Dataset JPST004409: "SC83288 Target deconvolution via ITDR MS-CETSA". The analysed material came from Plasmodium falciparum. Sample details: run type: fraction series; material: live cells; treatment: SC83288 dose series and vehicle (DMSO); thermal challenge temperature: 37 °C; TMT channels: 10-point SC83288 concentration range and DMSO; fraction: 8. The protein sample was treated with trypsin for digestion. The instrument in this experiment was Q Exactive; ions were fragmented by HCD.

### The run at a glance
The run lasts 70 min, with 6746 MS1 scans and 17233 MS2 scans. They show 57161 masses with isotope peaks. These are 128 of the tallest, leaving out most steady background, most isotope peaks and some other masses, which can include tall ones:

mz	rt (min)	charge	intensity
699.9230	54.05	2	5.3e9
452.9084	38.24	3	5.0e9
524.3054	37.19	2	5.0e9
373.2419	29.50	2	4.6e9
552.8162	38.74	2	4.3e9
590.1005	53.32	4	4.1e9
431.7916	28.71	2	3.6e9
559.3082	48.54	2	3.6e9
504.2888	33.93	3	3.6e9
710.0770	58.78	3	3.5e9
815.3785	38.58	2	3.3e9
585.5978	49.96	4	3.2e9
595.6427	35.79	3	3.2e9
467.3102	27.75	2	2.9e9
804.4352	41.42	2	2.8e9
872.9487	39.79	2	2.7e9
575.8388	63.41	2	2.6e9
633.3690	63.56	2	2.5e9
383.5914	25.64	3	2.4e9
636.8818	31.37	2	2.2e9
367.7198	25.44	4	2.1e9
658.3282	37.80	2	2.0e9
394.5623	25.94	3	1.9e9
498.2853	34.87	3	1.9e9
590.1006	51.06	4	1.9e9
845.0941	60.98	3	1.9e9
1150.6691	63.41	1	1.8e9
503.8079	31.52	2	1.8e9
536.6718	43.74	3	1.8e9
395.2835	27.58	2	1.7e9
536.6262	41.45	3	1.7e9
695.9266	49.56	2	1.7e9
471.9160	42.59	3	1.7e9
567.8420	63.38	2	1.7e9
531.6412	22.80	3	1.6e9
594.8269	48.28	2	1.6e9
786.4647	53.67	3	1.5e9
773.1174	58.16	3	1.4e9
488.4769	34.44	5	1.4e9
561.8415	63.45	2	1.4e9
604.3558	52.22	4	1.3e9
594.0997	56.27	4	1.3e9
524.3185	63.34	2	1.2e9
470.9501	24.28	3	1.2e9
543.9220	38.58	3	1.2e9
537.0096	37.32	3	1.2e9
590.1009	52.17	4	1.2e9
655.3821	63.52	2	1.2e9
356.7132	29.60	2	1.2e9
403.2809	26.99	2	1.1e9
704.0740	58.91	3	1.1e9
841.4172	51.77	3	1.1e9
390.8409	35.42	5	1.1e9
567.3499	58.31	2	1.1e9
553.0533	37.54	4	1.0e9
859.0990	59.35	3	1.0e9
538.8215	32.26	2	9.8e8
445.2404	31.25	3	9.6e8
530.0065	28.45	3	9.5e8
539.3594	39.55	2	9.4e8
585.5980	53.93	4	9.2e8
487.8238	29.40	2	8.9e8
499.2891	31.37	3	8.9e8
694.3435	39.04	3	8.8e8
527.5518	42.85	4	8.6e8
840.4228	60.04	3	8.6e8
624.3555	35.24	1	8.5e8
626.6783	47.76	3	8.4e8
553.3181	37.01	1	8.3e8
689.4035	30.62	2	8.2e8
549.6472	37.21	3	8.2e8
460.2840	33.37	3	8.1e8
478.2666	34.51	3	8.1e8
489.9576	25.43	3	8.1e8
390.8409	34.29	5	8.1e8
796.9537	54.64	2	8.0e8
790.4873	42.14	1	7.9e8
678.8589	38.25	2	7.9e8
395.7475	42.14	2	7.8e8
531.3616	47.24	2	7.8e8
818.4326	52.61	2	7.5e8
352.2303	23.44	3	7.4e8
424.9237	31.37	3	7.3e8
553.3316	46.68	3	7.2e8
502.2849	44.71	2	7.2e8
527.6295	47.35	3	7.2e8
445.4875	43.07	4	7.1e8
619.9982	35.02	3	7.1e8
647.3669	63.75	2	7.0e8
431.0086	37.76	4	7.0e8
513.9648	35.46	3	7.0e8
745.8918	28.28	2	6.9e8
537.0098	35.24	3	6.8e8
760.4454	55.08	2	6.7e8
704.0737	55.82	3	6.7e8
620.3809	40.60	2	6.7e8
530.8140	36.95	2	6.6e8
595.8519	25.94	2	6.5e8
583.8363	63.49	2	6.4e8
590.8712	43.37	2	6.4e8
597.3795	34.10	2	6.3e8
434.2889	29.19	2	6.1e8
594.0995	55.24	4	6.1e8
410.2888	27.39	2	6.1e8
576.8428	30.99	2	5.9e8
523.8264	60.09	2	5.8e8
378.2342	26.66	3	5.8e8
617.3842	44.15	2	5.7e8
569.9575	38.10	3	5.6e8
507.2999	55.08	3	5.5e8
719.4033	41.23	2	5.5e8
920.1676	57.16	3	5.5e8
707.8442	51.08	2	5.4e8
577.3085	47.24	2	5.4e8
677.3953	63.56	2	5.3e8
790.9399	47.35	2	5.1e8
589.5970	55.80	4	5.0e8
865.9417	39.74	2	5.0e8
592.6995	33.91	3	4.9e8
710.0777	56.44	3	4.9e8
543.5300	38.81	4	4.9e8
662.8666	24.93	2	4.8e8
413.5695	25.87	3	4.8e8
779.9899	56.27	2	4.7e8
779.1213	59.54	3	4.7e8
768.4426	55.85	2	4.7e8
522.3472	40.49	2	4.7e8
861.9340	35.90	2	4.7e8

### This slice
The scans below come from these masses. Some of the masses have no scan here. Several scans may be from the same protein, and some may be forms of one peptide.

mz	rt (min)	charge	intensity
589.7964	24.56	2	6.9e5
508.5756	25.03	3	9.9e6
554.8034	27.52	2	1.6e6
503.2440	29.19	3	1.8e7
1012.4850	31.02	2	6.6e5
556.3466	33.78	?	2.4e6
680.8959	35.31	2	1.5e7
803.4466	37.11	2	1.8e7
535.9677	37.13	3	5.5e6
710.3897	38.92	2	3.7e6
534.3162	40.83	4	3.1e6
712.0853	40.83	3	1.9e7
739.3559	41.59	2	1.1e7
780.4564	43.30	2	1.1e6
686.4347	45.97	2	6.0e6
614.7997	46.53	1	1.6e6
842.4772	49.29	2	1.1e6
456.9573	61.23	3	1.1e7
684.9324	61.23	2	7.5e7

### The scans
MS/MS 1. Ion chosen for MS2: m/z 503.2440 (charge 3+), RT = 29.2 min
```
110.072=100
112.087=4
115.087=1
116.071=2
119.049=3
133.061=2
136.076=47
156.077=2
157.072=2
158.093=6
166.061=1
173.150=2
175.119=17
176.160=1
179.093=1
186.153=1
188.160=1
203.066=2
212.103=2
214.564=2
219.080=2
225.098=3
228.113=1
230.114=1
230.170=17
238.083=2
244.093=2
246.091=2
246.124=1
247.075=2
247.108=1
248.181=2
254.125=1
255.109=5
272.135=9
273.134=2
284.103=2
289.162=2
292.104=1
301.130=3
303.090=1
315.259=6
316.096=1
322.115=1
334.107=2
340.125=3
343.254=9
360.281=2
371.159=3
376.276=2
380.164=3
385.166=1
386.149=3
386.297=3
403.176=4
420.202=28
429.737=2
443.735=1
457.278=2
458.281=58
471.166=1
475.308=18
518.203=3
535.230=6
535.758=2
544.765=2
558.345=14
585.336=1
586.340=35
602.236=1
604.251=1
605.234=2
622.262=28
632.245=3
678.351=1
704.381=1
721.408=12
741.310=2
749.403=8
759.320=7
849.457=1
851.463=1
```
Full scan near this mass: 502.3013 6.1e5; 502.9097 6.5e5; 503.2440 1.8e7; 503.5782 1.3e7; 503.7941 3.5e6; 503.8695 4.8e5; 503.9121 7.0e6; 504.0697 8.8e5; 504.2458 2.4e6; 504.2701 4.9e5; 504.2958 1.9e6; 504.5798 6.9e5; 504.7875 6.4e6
Peak identities:
110.07	imm. H
112.09	imm. R-NH3
136.08	imm. Y
158.09	y1-NH3
175.12	y1
203.07	int(SD)
219.08	int(DM-CO)
225.10	int(HS)
230.17	tag ion
244.09	int(DQ)
246.09	int(MN)
247.08	int(DM)
272.14	y2-NH3
273.13	int(YH-CO)
289.16	y2
301.13	int(YH)
315.26	a1
316.10	int(SDM-H2O)
322.12	int(HSD-H2O)
334.11	int(SDM)
340.13	int(HSD)
343.25	b1
371.16	y6-H2O^2
380.16	y6^2
403.18	y3-NH3
420.20	y3
443.74	b5^2
458.28	b2
471.17	int(HSDM)
518.20	y4-NH3
535.23	y4
535.76	b7-H2O^2
544.77	b7^2
558.35	a3
586.34	b3
604.25	y5-H2O
605.23	y5-NH3
622.26	y5
721.41	a4
741.31	y6-H2O
749.40	b4
759.32	y6
Leading candidate: (+229.16)-LDQYHSDMNR, probability 0.99

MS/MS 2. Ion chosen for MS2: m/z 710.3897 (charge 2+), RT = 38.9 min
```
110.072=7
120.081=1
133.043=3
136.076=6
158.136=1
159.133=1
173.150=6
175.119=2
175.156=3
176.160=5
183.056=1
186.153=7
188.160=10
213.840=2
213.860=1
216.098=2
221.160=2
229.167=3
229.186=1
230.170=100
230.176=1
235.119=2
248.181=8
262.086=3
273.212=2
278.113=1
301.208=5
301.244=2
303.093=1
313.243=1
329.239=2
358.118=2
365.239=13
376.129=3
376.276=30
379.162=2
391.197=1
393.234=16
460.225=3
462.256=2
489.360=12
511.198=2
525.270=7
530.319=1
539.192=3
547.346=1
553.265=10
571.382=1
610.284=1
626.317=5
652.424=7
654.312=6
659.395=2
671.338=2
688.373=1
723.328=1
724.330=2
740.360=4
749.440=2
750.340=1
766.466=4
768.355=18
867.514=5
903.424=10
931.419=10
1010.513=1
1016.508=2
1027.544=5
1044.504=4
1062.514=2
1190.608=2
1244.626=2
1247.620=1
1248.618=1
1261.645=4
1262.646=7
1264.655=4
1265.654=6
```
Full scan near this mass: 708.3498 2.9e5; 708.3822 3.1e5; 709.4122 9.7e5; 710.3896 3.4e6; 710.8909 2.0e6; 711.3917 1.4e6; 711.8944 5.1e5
Peak identities:
133.04	imm. C(cam)
136.08	imm. Y
230.17	tag ion
358.12	int(C(+57.02)TN-H2O)
365.24	a1
376.13	int(C(+57.02)TN)
376.28	y1
379.16	int(TNY)
391.20	int(NYL)
393.23	b1
489.36	y2
525.27	a2
539.19	int(C(+57.02)TNY)
553.27	b2
626.32	a3
652.42	y3
654.31	b3
740.36	a4
749.44	y4-NH3
750.34	b4-H2O
766.47	y4
768.36	b4
867.51	y5
903.42	a5
931.42	b5
1010.51	y6-NH3
1016.51	a6
1027.54	y6
1044.50	b6
Leading candidate: (+229.16)-YC(+57.02)TNYLK(+229.16), probability 0.90

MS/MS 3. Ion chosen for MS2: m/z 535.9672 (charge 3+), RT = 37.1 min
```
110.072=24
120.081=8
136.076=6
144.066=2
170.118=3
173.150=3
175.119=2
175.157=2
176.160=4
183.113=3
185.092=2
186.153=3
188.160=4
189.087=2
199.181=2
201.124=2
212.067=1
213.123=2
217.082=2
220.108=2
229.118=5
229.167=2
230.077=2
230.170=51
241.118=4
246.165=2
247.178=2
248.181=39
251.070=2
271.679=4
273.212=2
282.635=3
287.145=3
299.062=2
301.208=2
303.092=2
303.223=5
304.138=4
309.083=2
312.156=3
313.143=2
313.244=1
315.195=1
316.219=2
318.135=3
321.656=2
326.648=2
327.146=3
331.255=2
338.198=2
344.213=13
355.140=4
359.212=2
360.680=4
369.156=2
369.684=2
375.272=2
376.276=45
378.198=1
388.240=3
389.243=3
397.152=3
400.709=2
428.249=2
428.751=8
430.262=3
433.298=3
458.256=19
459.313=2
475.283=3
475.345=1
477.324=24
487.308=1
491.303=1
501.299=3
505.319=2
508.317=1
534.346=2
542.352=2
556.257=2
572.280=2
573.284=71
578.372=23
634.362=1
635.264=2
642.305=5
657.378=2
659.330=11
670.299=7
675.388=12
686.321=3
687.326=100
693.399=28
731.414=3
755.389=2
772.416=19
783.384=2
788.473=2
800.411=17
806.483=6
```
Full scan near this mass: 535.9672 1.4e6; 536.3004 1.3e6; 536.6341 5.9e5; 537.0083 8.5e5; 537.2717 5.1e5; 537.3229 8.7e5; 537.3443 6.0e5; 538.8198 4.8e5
Peak identities:
189.09	int(DT-CO)
201.12	int(ID-CO)
217.08	int(DT)
229.12	int(ID)
230.08	int(ND)
230.17	tag ion
316.22	a1
338.20	y4-H2O^2
344.21	b1
376.28	y1
430.26	a2
458.26	b2
459.31	y2-H2O
477.32	y2
556.26	b3-NH3
573.28	b3
578.37	y3
659.33	a4
670.30	b4-NH3
675.39	y4-H2O
687.33	b4
693.40	y4
772.42	a5
783.38	b5-NH3
788.47	y5-H2O
800.41	b5
806.48	y5
Leading candidate: (+229.16)-NNDNIIDTTK(+229.16), probability 0.99

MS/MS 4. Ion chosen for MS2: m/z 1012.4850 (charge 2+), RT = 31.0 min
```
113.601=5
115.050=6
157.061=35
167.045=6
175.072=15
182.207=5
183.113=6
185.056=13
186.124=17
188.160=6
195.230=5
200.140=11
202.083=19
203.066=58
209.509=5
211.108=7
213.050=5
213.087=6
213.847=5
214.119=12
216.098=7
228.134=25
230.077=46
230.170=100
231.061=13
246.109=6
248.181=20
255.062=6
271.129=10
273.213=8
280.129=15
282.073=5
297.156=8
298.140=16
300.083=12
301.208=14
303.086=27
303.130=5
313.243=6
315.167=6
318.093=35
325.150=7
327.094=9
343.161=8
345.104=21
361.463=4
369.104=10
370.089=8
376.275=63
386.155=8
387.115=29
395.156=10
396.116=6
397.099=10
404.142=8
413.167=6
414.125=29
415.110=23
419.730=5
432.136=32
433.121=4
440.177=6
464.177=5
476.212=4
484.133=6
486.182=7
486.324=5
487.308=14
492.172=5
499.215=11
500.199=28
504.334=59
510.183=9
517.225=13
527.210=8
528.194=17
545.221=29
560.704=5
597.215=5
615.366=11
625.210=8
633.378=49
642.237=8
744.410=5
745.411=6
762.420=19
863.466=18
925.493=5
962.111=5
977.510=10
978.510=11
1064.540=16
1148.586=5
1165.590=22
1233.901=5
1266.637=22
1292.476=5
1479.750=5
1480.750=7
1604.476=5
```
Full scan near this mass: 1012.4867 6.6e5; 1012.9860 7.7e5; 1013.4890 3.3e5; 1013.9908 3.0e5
Peak identities:
175.07	a2
185.06	b2-H2O
186.12	int(NV-CO)
200.14	int(NI-CO)
202.08	int(SN)
203.07	b2
214.12	int(NV)
216.10	int(NT)
228.13	int(NI)
230.08	int(DN)
230.17	tag ion
231.06	int(DD)
297.16	int(NVT-H2O)
300.08	b3-H2O
303.13	int(TSN)
315.17	int(NVT)
318.09	b3
343.16	int(DNI)
345.10	int(DDN)
376.28	y1
404.14	a4
414.13	b4-H2O
415.11	b4-NH3
432.14	b4
486.32	y2-H2O
487.31	y2-NH3
504.33	y2
517.23	a5
527.21	b5-H2O
528.19	b5-NH3
545.22	b5
615.37	y3-H2O
633.38	y3
642.24	b6-NH3
744.41	y4-H2O
762.42	y4
863.47	y5
977.51	y6
978.51	y6+i
1064.54	y7
1165.59	y8
1266.64	y9
1479.75	y11
1480.75	y11+i
Leading candidate: SDDNINVTTSNTEEQK(+229.16), probability 0.99

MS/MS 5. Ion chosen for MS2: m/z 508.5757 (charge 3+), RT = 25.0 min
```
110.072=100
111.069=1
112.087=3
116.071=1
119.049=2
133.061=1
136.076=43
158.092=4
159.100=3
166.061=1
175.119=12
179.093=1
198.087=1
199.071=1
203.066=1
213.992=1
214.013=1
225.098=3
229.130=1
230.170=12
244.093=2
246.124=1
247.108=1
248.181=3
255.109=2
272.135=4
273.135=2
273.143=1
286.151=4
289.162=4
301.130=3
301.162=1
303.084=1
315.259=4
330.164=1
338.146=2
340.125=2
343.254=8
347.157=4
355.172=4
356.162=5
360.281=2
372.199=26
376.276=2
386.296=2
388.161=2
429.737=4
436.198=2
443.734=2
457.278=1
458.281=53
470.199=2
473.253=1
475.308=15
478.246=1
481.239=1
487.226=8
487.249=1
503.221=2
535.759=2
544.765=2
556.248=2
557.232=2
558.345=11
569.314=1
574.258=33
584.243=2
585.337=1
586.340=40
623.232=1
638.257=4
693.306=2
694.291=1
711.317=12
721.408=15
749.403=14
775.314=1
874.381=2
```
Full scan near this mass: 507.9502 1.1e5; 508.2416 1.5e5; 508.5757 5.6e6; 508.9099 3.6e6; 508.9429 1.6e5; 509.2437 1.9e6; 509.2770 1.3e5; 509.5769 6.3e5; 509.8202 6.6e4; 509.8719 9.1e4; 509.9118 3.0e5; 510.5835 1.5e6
Against scan 1, this peptide measures about 16.00 Da heavier. Recurring here: scan 1's b1, b2, b3, b4, b5^2, b7^2, y1 and y2. Shifted by that mass, divided by the ion's charge: that scan's y3 to 436.20, y5 to 638.26, y6 to 775.31, y6^2 to 388.16.
Peak identities:
110.07	imm. H
112.09	imm. R-NH3
136.08	imm. Y
158.09	y1-NH3
175.12	y1
203.07	int(SD)
225.10	int(HS)
230.17	tag ion
244.09	int(DQ)
272.14	y2-NH3
273.14	int(YH-CO)
289.16	y2
301.13	int(YH)
315.26	a1
340.13	int(HSD)
343.25	b1
356.16	y6-CH4SO^2
372.20	y3-CH4SO
388.16	y6^2
436.20	y3
443.73	b5^2
458.28	b2
478.25	b6-H2O^2
487.23	y4-CH4SO
487.25	b6^2
535.76	b7-H2O^2
544.77	b7^2
558.35	a3
569.31	b3-NH3
574.26	y5-CH4SO
586.34	b3
638.26	y5
711.32	y6-CH4SO
721.41	a4
749.40	b4
775.31	y6
874.38	y7-CH4SO
Leading candidate: (+229.16)-LDQYHSDM(+15.99)NR, probability 0.99

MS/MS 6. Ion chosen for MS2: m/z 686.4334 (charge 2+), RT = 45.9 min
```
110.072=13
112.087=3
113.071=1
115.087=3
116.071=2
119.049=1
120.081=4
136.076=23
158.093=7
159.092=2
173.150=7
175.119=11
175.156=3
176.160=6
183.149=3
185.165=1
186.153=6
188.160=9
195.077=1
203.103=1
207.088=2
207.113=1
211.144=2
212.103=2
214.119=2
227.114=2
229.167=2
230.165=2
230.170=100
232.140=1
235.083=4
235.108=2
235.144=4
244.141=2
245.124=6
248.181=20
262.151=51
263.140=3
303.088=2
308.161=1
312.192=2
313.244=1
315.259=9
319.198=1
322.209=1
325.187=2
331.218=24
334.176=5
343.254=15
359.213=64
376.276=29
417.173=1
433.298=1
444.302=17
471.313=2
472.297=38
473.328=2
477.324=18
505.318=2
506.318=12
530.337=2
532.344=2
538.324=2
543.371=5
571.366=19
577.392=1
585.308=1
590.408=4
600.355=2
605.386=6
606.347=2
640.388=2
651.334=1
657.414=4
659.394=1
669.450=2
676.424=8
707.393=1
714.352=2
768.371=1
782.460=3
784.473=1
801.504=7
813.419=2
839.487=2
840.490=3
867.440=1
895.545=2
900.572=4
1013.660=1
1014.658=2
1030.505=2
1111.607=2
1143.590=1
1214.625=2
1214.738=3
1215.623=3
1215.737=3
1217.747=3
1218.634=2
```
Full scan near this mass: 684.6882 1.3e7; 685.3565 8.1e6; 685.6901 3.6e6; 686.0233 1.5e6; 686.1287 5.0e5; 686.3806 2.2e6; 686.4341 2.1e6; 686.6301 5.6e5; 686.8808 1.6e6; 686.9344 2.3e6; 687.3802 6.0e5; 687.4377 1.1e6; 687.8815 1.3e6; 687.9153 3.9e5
Peak identities:
230.17	tag ion
312.19	int(PLT)
325.19	int(NPL)
331.22	a1
359.21	b1
376.28	y1
444.30	a2
472.30	b2
477.32	y2
543.37	a3
571.37	b3
590.41	y3
669.45	y4-H2O
782.46	b5
784.47	y5-NH3
801.50	y5
895.55	b6
900.57	y6
1013.66	y7
Leading candidate: (+229.16)-EIVNPLTK(+229.16), probability 0.70

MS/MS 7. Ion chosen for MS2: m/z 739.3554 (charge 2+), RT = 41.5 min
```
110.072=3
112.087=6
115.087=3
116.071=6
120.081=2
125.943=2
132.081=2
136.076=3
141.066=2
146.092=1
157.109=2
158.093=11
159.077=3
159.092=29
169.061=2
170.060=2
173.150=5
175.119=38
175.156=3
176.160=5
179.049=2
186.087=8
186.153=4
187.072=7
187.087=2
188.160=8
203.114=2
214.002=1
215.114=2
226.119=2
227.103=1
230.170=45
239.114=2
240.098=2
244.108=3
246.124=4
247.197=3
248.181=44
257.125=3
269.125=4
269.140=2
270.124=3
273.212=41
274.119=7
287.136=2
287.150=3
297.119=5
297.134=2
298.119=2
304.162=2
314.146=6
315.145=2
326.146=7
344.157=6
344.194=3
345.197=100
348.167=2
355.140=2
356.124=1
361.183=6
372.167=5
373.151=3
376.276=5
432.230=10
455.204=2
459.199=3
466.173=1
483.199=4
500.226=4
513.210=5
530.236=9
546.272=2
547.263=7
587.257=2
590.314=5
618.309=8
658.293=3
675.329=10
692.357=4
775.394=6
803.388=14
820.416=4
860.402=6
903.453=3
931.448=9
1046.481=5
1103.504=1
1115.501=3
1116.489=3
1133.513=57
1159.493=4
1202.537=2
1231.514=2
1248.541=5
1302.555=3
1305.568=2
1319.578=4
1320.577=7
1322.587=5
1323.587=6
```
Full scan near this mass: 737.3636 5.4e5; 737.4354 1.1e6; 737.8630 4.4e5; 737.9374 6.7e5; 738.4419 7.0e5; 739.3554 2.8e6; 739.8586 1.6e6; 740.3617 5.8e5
Peak identities:
112.09	imm. R-NH3
157.11	y1-H2O
158.09	y1-NH3
159.08	int(GE-CO)
159.09	imm. W
169.06	int(GE-H2O)
175.12	y1
186.09	int(GQ)
187.07	int(GE)
230.17	tag ion
244.11	int(WG)
246.12	int(SW-CO)
257.13	int(QQ)
274.12	int(SW)
287.14	y2-NH3
287.15	int(QW-CO)
304.16	y2
314.15	int(GQQ)
315.15	int(QW)
344.16	y3-NH3
345.20	b1
355.14	int(WGE-H2O)
361.18	y3
372.17	int(WGQ)
373.15	int(WGE)
432.23	b2
459.20	int(SWGQ)
500.23	int(WGQQ)
530.24	y4-NH3
547.26	y4
590.31	a3
618.31	b3
675.33	b4
775.39	a5
803.39	b5
860.40	y7
903.45	a6
931.45	b6
1046.48	y8
1115.50	y9-H2O
1116.49	y9-NH3
1133.51	y9
Leading candidate: (+229.16)-N(+0.98)SWGQQWGER, probability 0.99

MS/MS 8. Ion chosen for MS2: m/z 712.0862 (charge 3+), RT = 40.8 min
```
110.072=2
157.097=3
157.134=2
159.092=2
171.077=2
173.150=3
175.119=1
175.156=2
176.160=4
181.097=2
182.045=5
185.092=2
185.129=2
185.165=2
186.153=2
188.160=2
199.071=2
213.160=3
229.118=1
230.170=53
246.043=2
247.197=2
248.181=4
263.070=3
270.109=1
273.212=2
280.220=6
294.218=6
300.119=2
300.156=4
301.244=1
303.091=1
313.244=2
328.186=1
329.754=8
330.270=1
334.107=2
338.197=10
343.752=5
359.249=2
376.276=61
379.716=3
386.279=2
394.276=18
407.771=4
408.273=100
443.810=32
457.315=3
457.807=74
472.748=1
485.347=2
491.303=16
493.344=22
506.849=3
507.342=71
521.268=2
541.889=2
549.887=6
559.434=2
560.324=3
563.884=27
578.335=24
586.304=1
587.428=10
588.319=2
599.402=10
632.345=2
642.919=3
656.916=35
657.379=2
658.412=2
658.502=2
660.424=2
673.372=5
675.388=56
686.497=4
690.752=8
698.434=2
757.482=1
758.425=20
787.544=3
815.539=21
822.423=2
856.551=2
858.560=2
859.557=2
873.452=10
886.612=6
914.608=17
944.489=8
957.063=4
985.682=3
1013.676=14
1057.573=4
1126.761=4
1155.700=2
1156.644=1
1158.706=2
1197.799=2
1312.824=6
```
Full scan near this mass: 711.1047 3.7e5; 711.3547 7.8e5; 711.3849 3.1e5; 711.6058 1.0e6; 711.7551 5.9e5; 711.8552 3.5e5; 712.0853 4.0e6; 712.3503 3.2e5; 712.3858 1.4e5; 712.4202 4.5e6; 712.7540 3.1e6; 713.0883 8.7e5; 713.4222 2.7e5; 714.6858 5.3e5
Peak identities:
157.10	int(PS-CO)
157.13	int(LA-CO)
185.09	int(PS)
185.13	int(LA)
185.17	int(VL-CO)
213.16	int(VL)
229.12	int(VE)
230.17	tag ion
263.07	int(DM(+15.99))
294.22	b1^2
300.12	int(PSD)
300.16	int(LAD)
328.19	int(VEV)
334.11	int(ADM(+15.99))
338.20	y4^2
343.75	b2^2
359.25	y1-NH3
376.28	y1
408.27	b3^2
457.81	b4^2
491.30	y2
507.34	b5^2
559.43	a1
560.32	y3-H2O
563.88	b6^2
578.34	y3
587.43	b1
599.40	b7^2
656.92	b8^2
657.38	y4-H2O
658.50	a2
675.39	y4
686.50	b2
690.75	precursor-CH4SO^3
758.43	y5-CH4SO
787.54	a3
815.54	b3
822.42	y5
873.45	y6-CH4SO
886.61	a4
914.61	b4
944.49	y7-CH4SO
985.68	a5
1013.68	b5
1057.57	y8-CH4SO
1126.76	b6
1156.64	y9-CH4SO
1197.80	b7
1312.82	b8
Leading candidate: (+229.16)-K(+229.16)VEVVLADM(+15.99)PSDK(+229.16), probability 0.99

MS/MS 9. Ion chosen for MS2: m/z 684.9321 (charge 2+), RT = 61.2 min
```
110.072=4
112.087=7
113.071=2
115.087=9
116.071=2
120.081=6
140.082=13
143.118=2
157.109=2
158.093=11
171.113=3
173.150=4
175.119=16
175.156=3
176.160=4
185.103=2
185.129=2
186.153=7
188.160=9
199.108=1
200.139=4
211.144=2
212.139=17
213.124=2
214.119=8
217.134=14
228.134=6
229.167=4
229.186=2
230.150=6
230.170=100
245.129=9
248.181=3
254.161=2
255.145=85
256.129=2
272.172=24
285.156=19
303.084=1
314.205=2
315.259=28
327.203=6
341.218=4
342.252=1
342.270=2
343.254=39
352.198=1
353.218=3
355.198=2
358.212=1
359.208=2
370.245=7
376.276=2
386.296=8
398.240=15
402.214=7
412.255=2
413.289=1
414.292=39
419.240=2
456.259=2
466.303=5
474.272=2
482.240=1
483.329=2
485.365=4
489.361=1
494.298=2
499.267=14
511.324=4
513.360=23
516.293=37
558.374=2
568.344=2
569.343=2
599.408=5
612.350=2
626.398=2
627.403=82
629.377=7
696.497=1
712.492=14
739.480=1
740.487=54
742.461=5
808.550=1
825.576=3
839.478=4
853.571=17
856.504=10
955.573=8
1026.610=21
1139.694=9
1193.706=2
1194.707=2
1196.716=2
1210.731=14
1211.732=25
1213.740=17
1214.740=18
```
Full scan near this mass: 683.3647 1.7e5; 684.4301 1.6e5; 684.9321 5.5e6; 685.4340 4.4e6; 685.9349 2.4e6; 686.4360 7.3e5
Peak identities:
112.09	imm. R-NH3
120.08	imm. F
143.12	int(AV-CO)
157.11	y1-H2O
158.09	y1-NH3
171.11	int(AV)
175.12	y1
200.14	int(NL-CO)
211.14	int(IP)
214.12	int(VN)
217.13	int(PF-CO)
228.13	int(NL)
230.17	tag ion
245.13	int(PF)
254.16	y2-H2O
255.15	y2-NH3
272.17	y2
285.16	int(AVN)
315.26	a1
327.20	int(VNL)
341.22	int(NLI)
343.25	b1
358.21	int(IPF)
386.30	a2
398.24	int(AVNL)
402.21	y3-NH3
414.29	b2
419.24	y3
485.37	a3
499.27	y4-NH3
513.36	b3
516.29	y4
599.41	a4
612.35	y5-NH3
627.40	b4
629.38	y5
712.49	a5
740.49	b5
742.46	y6
825.58	a6
839.48	y7-NH3
853.57	b6
856.50	y7
955.57	y8
1026.61	y9
Leading candidate: (+229.16)-LAVNLIPFPR, probability 0.99

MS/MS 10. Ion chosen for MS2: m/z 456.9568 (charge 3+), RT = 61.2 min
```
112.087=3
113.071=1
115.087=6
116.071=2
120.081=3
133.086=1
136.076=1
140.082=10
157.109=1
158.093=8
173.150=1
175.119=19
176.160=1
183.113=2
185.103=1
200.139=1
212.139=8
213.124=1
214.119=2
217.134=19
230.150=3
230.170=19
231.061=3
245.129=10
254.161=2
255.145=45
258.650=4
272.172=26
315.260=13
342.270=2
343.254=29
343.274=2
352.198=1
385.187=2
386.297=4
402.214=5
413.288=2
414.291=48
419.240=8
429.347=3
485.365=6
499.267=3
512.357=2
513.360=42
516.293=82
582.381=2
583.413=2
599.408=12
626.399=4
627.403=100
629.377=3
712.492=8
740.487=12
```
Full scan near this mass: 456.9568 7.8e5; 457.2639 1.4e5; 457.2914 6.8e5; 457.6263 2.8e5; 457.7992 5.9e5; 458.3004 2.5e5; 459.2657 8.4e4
Same neutral mass as scan 9, at another charge and at about the same time. The peaks in common include scan 9's b3, b4, b5, y1, y2, y3, y4 and y5.
Peak identities:
112.09	imm. R-NH3
120.08	imm. F
157.11	y1-H2O
158.09	y1-NH3
175.12	y1
214.12	int(VN)
217.13	int(PF-CO)
230.17	tag ion
245.13	int(PF)
254.16	y2-H2O
255.15	y2-NH3
258.65	y4^2
272.17	y2
315.26	a1
343.25	b1
386.30	a2
402.21	y3-NH3
414.29	b2
419.24	y3
485.37	a3
499.27	y4-NH3
513.36	b3
516.29	y4
599.41	a4
627.40	b4
629.38	y5
712.49	a5
740.49	b5
Leading candidate: (+229.16)-LAVNLIPFPR, probability 0.99

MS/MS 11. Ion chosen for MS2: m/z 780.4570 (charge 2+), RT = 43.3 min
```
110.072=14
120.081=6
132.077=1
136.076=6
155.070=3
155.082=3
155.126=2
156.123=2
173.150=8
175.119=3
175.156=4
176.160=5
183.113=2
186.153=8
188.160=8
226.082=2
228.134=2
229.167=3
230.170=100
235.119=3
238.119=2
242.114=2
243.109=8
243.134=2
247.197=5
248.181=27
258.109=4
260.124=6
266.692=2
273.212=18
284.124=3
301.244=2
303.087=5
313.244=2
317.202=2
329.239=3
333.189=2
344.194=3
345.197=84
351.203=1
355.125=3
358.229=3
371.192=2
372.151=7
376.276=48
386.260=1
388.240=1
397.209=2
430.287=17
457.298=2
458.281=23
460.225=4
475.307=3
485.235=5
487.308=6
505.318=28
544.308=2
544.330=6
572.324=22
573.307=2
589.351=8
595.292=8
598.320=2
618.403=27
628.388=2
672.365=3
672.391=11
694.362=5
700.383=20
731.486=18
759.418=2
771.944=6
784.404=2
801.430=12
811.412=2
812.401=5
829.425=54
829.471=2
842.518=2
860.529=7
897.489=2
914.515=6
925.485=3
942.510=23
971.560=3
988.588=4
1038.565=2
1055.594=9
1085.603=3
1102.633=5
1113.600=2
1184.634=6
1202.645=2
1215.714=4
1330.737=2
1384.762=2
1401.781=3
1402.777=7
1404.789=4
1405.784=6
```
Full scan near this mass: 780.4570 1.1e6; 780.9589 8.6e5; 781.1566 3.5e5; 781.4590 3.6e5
Peak identities:
228.13	int(IN)
230.17	tag ion
243.11	int(NQ)
243.13	int(EI)
258.11	int(QE)
317.20	a1
345.20	b1
371.19	int(QEI)
372.15	int(NQE)
376.28	y1
430.29	a2
458.28	b2
485.24	int(INQE)
487.31	y2-H2O
505.32	y2
544.33	a3
572.32	b3
618.40	y3
672.39	a4
700.38	b4
731.49	y4
771.94	precursor-NH3^2
801.43	a5
811.41	b5-H2O
812.40	b5-NH3
829.43	b5
842.52	y5-H2O
860.53	y5
914.52	a6
925.49	b6-NH3
942.51	b6
971.56	y6-NH3
988.59	y6
1038.57	b7-NH3
1055.59	b7
1085.60	y7-NH3
1102.63	y7
1184.63	b8
1215.71	y8
Leading candidate: (+229.16)-DINQEIIEK(+229.16), probability 0.99

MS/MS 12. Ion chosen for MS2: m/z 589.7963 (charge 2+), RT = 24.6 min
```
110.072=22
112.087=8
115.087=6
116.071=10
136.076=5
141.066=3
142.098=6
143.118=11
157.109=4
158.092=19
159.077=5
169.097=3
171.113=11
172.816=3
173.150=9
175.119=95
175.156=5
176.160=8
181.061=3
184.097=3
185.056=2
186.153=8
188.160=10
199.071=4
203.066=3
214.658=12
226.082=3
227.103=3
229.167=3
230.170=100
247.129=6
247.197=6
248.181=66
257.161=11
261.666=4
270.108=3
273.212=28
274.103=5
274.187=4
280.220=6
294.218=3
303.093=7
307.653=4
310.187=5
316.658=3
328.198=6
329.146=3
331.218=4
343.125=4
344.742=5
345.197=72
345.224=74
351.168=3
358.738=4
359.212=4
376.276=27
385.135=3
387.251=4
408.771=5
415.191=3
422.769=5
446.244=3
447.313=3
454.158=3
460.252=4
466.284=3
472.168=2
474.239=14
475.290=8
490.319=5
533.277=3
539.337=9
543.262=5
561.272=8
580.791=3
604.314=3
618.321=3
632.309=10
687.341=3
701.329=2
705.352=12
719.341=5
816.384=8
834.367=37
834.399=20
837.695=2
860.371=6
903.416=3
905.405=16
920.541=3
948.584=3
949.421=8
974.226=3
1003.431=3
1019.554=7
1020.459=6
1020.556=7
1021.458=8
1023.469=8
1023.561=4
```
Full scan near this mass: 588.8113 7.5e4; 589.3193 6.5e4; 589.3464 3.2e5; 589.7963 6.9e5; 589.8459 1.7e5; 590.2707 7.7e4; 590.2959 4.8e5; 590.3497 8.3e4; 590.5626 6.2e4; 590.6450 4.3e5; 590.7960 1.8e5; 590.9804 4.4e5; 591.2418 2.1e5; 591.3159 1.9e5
Peak identities:
112.09	imm. R-NH3
141.07	int(SA-H2O)
143.12	int(AV-CO)
157.11	y1-H2O
158.09	y1-NH3
159.08	int(SA)
171.11	int(AV)
175.12	y1
185.06	int(SD-H2O)
203.07	int(SD)
230.17	tag ion
257.16	y2-NH3
274.10	int(ASD)
274.19	y2
328.20	y3-NH3
345.20	b1
345.22	y3
446.24	a2
460.25	y4
474.24	b2
533.28	a3
543.26	b3-H2O
561.27	b3
580.79	precursor-H2O^2
604.31	a4
618.32	y6
632.31	b4
687.34	y7-H2O
701.33	b5-H2O
705.35	y7
719.34	b5
816.38	y8-H2O
834.37	b6
834.40	y8
905.41	b7
Leading candidate: (+229.16)-N(+0.98)ESASDAVR, probability 0.99

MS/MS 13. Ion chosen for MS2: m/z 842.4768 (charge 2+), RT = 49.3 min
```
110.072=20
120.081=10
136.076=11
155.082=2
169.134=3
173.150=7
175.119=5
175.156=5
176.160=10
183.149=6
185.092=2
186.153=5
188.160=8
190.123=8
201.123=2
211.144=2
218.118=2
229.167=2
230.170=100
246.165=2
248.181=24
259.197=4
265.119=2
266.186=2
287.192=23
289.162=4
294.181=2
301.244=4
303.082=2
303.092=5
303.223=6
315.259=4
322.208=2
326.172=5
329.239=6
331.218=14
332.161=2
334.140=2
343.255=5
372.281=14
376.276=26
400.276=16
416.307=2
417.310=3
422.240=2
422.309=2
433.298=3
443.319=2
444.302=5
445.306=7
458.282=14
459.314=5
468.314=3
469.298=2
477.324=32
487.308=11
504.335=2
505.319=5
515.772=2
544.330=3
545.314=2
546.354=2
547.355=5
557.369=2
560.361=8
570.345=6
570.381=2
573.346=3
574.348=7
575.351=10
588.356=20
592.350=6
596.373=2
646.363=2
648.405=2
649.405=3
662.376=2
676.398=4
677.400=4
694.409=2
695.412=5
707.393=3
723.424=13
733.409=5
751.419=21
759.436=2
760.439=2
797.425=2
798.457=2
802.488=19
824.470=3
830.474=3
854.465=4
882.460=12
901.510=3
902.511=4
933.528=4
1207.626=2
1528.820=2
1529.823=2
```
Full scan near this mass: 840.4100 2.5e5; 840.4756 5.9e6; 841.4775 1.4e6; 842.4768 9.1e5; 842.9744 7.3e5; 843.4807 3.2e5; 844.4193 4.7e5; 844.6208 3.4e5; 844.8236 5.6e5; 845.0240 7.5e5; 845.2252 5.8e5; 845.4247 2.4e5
Peak identities:
136.08	imm. Y
230.17	tag ion
259.20	a1
287.19	b1
326.17	int(PID)
372.28	a2
376.28	y1
400.28	b2
459.31	a3
469.30	b3-H2O
477.32	y2
487.31	b3
560.36	a4
570.35	b4-H2O
588.36	b4
592.35	y3
723.42	a5
733.41	b5-H2O
751.42	b5
802.49	y5
854.47	a6
882.46	b6
933.53	y6
1207.63	b9
Leading candidate: (+229.16)-GISTYMPIDTK(+229.16), probability 0.99

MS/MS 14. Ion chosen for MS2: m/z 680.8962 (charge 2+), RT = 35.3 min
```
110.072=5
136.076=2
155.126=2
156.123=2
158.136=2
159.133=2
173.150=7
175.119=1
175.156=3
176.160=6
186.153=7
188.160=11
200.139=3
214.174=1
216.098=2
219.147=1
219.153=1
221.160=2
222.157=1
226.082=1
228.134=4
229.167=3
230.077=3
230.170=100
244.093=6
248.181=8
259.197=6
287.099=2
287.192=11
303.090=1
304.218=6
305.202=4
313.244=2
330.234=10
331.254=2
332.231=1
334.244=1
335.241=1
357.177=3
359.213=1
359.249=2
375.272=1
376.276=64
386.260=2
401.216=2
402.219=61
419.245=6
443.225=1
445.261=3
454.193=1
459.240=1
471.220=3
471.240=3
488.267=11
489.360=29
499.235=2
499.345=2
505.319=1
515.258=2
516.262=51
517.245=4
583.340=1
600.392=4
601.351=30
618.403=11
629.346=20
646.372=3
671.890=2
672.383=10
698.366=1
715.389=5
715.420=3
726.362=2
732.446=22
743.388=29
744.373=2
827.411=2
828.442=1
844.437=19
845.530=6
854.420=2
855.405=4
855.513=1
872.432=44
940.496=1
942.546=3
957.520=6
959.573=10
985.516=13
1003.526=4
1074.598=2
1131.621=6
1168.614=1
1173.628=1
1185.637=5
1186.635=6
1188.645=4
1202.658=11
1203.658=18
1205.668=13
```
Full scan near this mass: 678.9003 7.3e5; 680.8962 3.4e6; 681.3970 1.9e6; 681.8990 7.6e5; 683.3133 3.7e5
Peak identities:
200.14	int(NI-CO)
216.10	int(NE-CO)
226.08	int(NE-H2O)
228.13	int(NI)
230.08	int(DN)
230.17	tag ion
244.09	int(NE)
259.20	a1
287.19	b1
357.18	int(INE)
359.25	y1-NH3
376.28	y1
402.22	b2
471.22	int(NINE)
488.27	a3
489.36	y2
499.24	b3-NH3
516.26	b3
600.39	y3-H2O
601.35	a4
618.40	y3
629.35	b4
671.89	precursor-H2O^2
672.38	precursor-NH3^2
715.39	a5
715.42	y4-NH3
726.36	b5-NH3
732.45	y4
743.39	b5
844.44	a6
845.53	y5
854.42	b6-H2O
855.41	b6-NH3
872.43	b6
942.55	y6-NH3
957.52	a7
959.57	y6
985.52	b7
1074.60	y7
Leading candidate: (+229.16)-GDNINEIK(+229.16), probability 0.99

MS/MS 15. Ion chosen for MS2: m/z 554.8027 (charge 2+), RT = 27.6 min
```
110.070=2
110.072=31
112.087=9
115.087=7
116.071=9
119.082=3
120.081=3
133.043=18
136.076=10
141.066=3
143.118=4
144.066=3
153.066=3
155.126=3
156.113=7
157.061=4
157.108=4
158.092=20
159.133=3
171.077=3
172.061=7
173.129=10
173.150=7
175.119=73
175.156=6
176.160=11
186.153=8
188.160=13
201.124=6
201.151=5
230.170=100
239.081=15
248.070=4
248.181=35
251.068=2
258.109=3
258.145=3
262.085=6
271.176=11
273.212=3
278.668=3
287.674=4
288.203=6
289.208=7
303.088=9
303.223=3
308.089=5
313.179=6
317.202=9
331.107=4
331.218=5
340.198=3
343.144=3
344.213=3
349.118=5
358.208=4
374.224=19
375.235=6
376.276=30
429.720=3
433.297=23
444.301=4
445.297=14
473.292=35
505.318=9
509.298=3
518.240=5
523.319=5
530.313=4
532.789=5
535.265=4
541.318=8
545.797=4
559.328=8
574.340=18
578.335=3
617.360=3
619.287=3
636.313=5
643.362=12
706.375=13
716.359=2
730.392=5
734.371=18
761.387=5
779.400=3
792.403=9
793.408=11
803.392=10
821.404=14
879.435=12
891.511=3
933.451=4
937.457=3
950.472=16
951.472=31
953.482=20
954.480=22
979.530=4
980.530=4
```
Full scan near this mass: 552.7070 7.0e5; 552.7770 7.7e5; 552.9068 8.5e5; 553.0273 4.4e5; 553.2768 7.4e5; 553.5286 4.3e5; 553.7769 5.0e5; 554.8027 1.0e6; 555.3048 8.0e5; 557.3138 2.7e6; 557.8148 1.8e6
Peak identities:
112.09	imm. R-NH3
133.04	imm. C(cam)
157.11	y1-H2O
158.09	y1-NH3
175.12	y1
230.17	tag ion
258.15	int(GVT)
271.18	y2-NH3
288.20	y2
289.21	a1
317.20	b1
331.11	int(TC(+57.02)S-H2O)
349.12	int(TC(+57.02)S)
358.21	y3-NH3
374.22	b2
375.24	y3
445.30	a3
473.29	b3
518.24	y4-NH3
535.27	y4
545.80	precursor-H2O^2
574.34	b4
619.29	y5-NH3
636.31	y5
706.38	a5
716.36	b5-H2O
734.37	b5
792.40	y7
793.41	a6
803.39	b6-H2O
821.40	b6
Leading candidate: (+229.16)-SGVTC(+57.02)SLR, probability 0.99

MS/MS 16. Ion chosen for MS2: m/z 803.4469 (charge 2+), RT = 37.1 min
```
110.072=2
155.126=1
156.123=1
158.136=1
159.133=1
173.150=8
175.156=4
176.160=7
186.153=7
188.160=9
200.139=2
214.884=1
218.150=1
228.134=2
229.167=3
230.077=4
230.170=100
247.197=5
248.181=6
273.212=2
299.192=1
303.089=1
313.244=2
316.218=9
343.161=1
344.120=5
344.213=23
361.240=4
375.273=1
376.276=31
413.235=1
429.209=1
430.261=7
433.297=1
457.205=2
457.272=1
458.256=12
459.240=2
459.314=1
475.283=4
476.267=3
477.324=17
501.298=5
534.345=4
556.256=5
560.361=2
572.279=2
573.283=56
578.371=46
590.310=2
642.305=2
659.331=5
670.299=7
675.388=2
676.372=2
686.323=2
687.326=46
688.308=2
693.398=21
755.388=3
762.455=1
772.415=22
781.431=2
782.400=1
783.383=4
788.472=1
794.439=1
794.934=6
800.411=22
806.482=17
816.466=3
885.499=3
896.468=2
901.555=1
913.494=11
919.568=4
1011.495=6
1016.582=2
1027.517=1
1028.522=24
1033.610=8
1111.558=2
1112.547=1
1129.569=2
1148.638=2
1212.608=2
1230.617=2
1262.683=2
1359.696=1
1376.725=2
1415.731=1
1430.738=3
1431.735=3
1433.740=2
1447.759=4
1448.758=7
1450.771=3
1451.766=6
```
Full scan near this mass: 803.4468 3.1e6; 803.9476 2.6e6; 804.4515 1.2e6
The same neutral mass as scan 3, in a different charge state and at about the same time. The peaks in common include that scan's b3, b4, b5, y1, y2, y3, y4 and y5.
Peak identities:
200.14	int(NI-CO)
228.13	int(NI)
230.08	int(ND)
230.17	tag ion
316.22	a1
343.16	int(DNI)
344.12	int(NDN)
344.21	b1
376.28	y1
430.26	a2
457.21	int(NDNI)
458.26	b2
459.31	y2-H2O
477.32	y2
556.26	b3-NH3
560.36	y3-H2O
573.28	b3
578.37	y3
659.33	a4
670.30	b4-NH3
675.39	y4-H2O
676.37	y4-NH3
687.33	b4
693.40	y4
772.42	a5
782.40	b5-H2O
783.38	b5-NH3
788.47	y5-H2O
794.44	precursor-H2O^2
794.93	precursor-NH3^2
800.41	b5
806.48	y5
885.50	a6
896.47	b6-NH3
901.56	y6-H2O
913.49	b6
919.57	y6
1011.50	b7-NH3
1016.58	y7-NH3
1028.52	b7
1033.61	y7
1111.56	b8-H2O
1112.55	b8-NH3
1129.57	b8
1148.64	y8
1212.61	b9-H2O
1230.62	b9
1262.68	y9
Leading candidate: (+229.16)-NNDNIIDTTK(+229.16), probability 0.99

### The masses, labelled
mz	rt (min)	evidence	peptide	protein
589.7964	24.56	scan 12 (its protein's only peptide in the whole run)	(+229.16)-N(+0.98)ESASDAVR	RNA-binding protein, putative (C0H570) (rests on one peptide)
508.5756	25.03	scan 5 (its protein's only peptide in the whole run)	(+229.16)-LDQYHSDM(+15.99)NR	Small heat shock protein, putative (Q8IES0) (rests on one peptide)
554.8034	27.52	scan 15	(+229.16)-SGVTC(+57.02)SLR	Tubulin beta chain (P14140) (or a close relative)
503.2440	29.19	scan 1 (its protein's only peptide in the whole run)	(+229.16)-LDQYHSDMNR	Small heat shock protein, putative (Q8IES0) (rests on one peptide)
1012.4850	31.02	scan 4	SDDNINVTTSNTEEQK(+229.16)	UV excision repair protein RAD23 (Q8IJS8)
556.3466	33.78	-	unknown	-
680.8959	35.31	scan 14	(+229.16)-GDNINEIK(+229.16)	clag9
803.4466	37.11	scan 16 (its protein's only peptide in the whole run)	(+229.16)-NNDNIIDTTK(+229.16)	MA3 domain-containing protein, putative (Q8IKQ7) (rests on one peptide)
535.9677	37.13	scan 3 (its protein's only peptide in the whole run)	(+229.16)-NNDNIIDTTK(+229.16)	MA3 domain-containing protein, putative (Q8IKQ7) (rests on one peptide)
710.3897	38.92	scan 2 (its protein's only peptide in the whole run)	(+229.16)-YC(+57.02)TNYLK(+229.16)	Aminodeoxychorismate lyase (Q8IKP7) (rests on one peptide)
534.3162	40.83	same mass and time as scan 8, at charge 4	(+229.16)-K(+229.16)VEVVLADM(+15.99)PSDK(+229.16)	UV excision repair protein RAD23 (Q8IJS8)
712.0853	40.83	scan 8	(+229.16)-K(+229.16)VEVVLADM(+15.99)PSDK(+229.16)	UV excision repair protein RAD23 (Q8IJS8)
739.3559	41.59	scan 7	(+229.16)-N(+0.98)SWGQQWGER	FP2A (or a close relative)
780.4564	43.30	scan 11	(+229.16)-DINQEIIEK(+229.16)	RH2a (or a close relative)
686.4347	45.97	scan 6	(+229.16)-EIVNPLTK(+229.16) (uncertain)	FP2A (or a close relative), if the peptide is right
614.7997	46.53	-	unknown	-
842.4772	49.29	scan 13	(+229.16)-GISTYMPIDTK(+229.16)	clag9
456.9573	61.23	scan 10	(+229.16)-LAVNLIPFPR	Tubulin beta chain (P14140) (or a close relative)
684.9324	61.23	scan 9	(+229.16)-LAVNLIPFPR	Tubulin beta chain (P14140) (or a close relative)

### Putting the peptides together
- Scans 4 and 8: 2 peptides of UV excision repair protein RAD23 (PF3D7_1011700, Q8IJS8). These scans cover residues 29-41 and 104-119 of its 389 residues.
- Scans 9, 10 and 15: 2 peptides of Tubulin beta chain (P14140). These scans cover residues 234-241 and 253-262 of its 445 residues. Each could also come from a close relative.
- Scans 13 and 14: 2 peptides of Cytoadherence linked asexual protein (clag9, O77090). These scans cover residues 32-39 and 210-220 of its 1346 residues.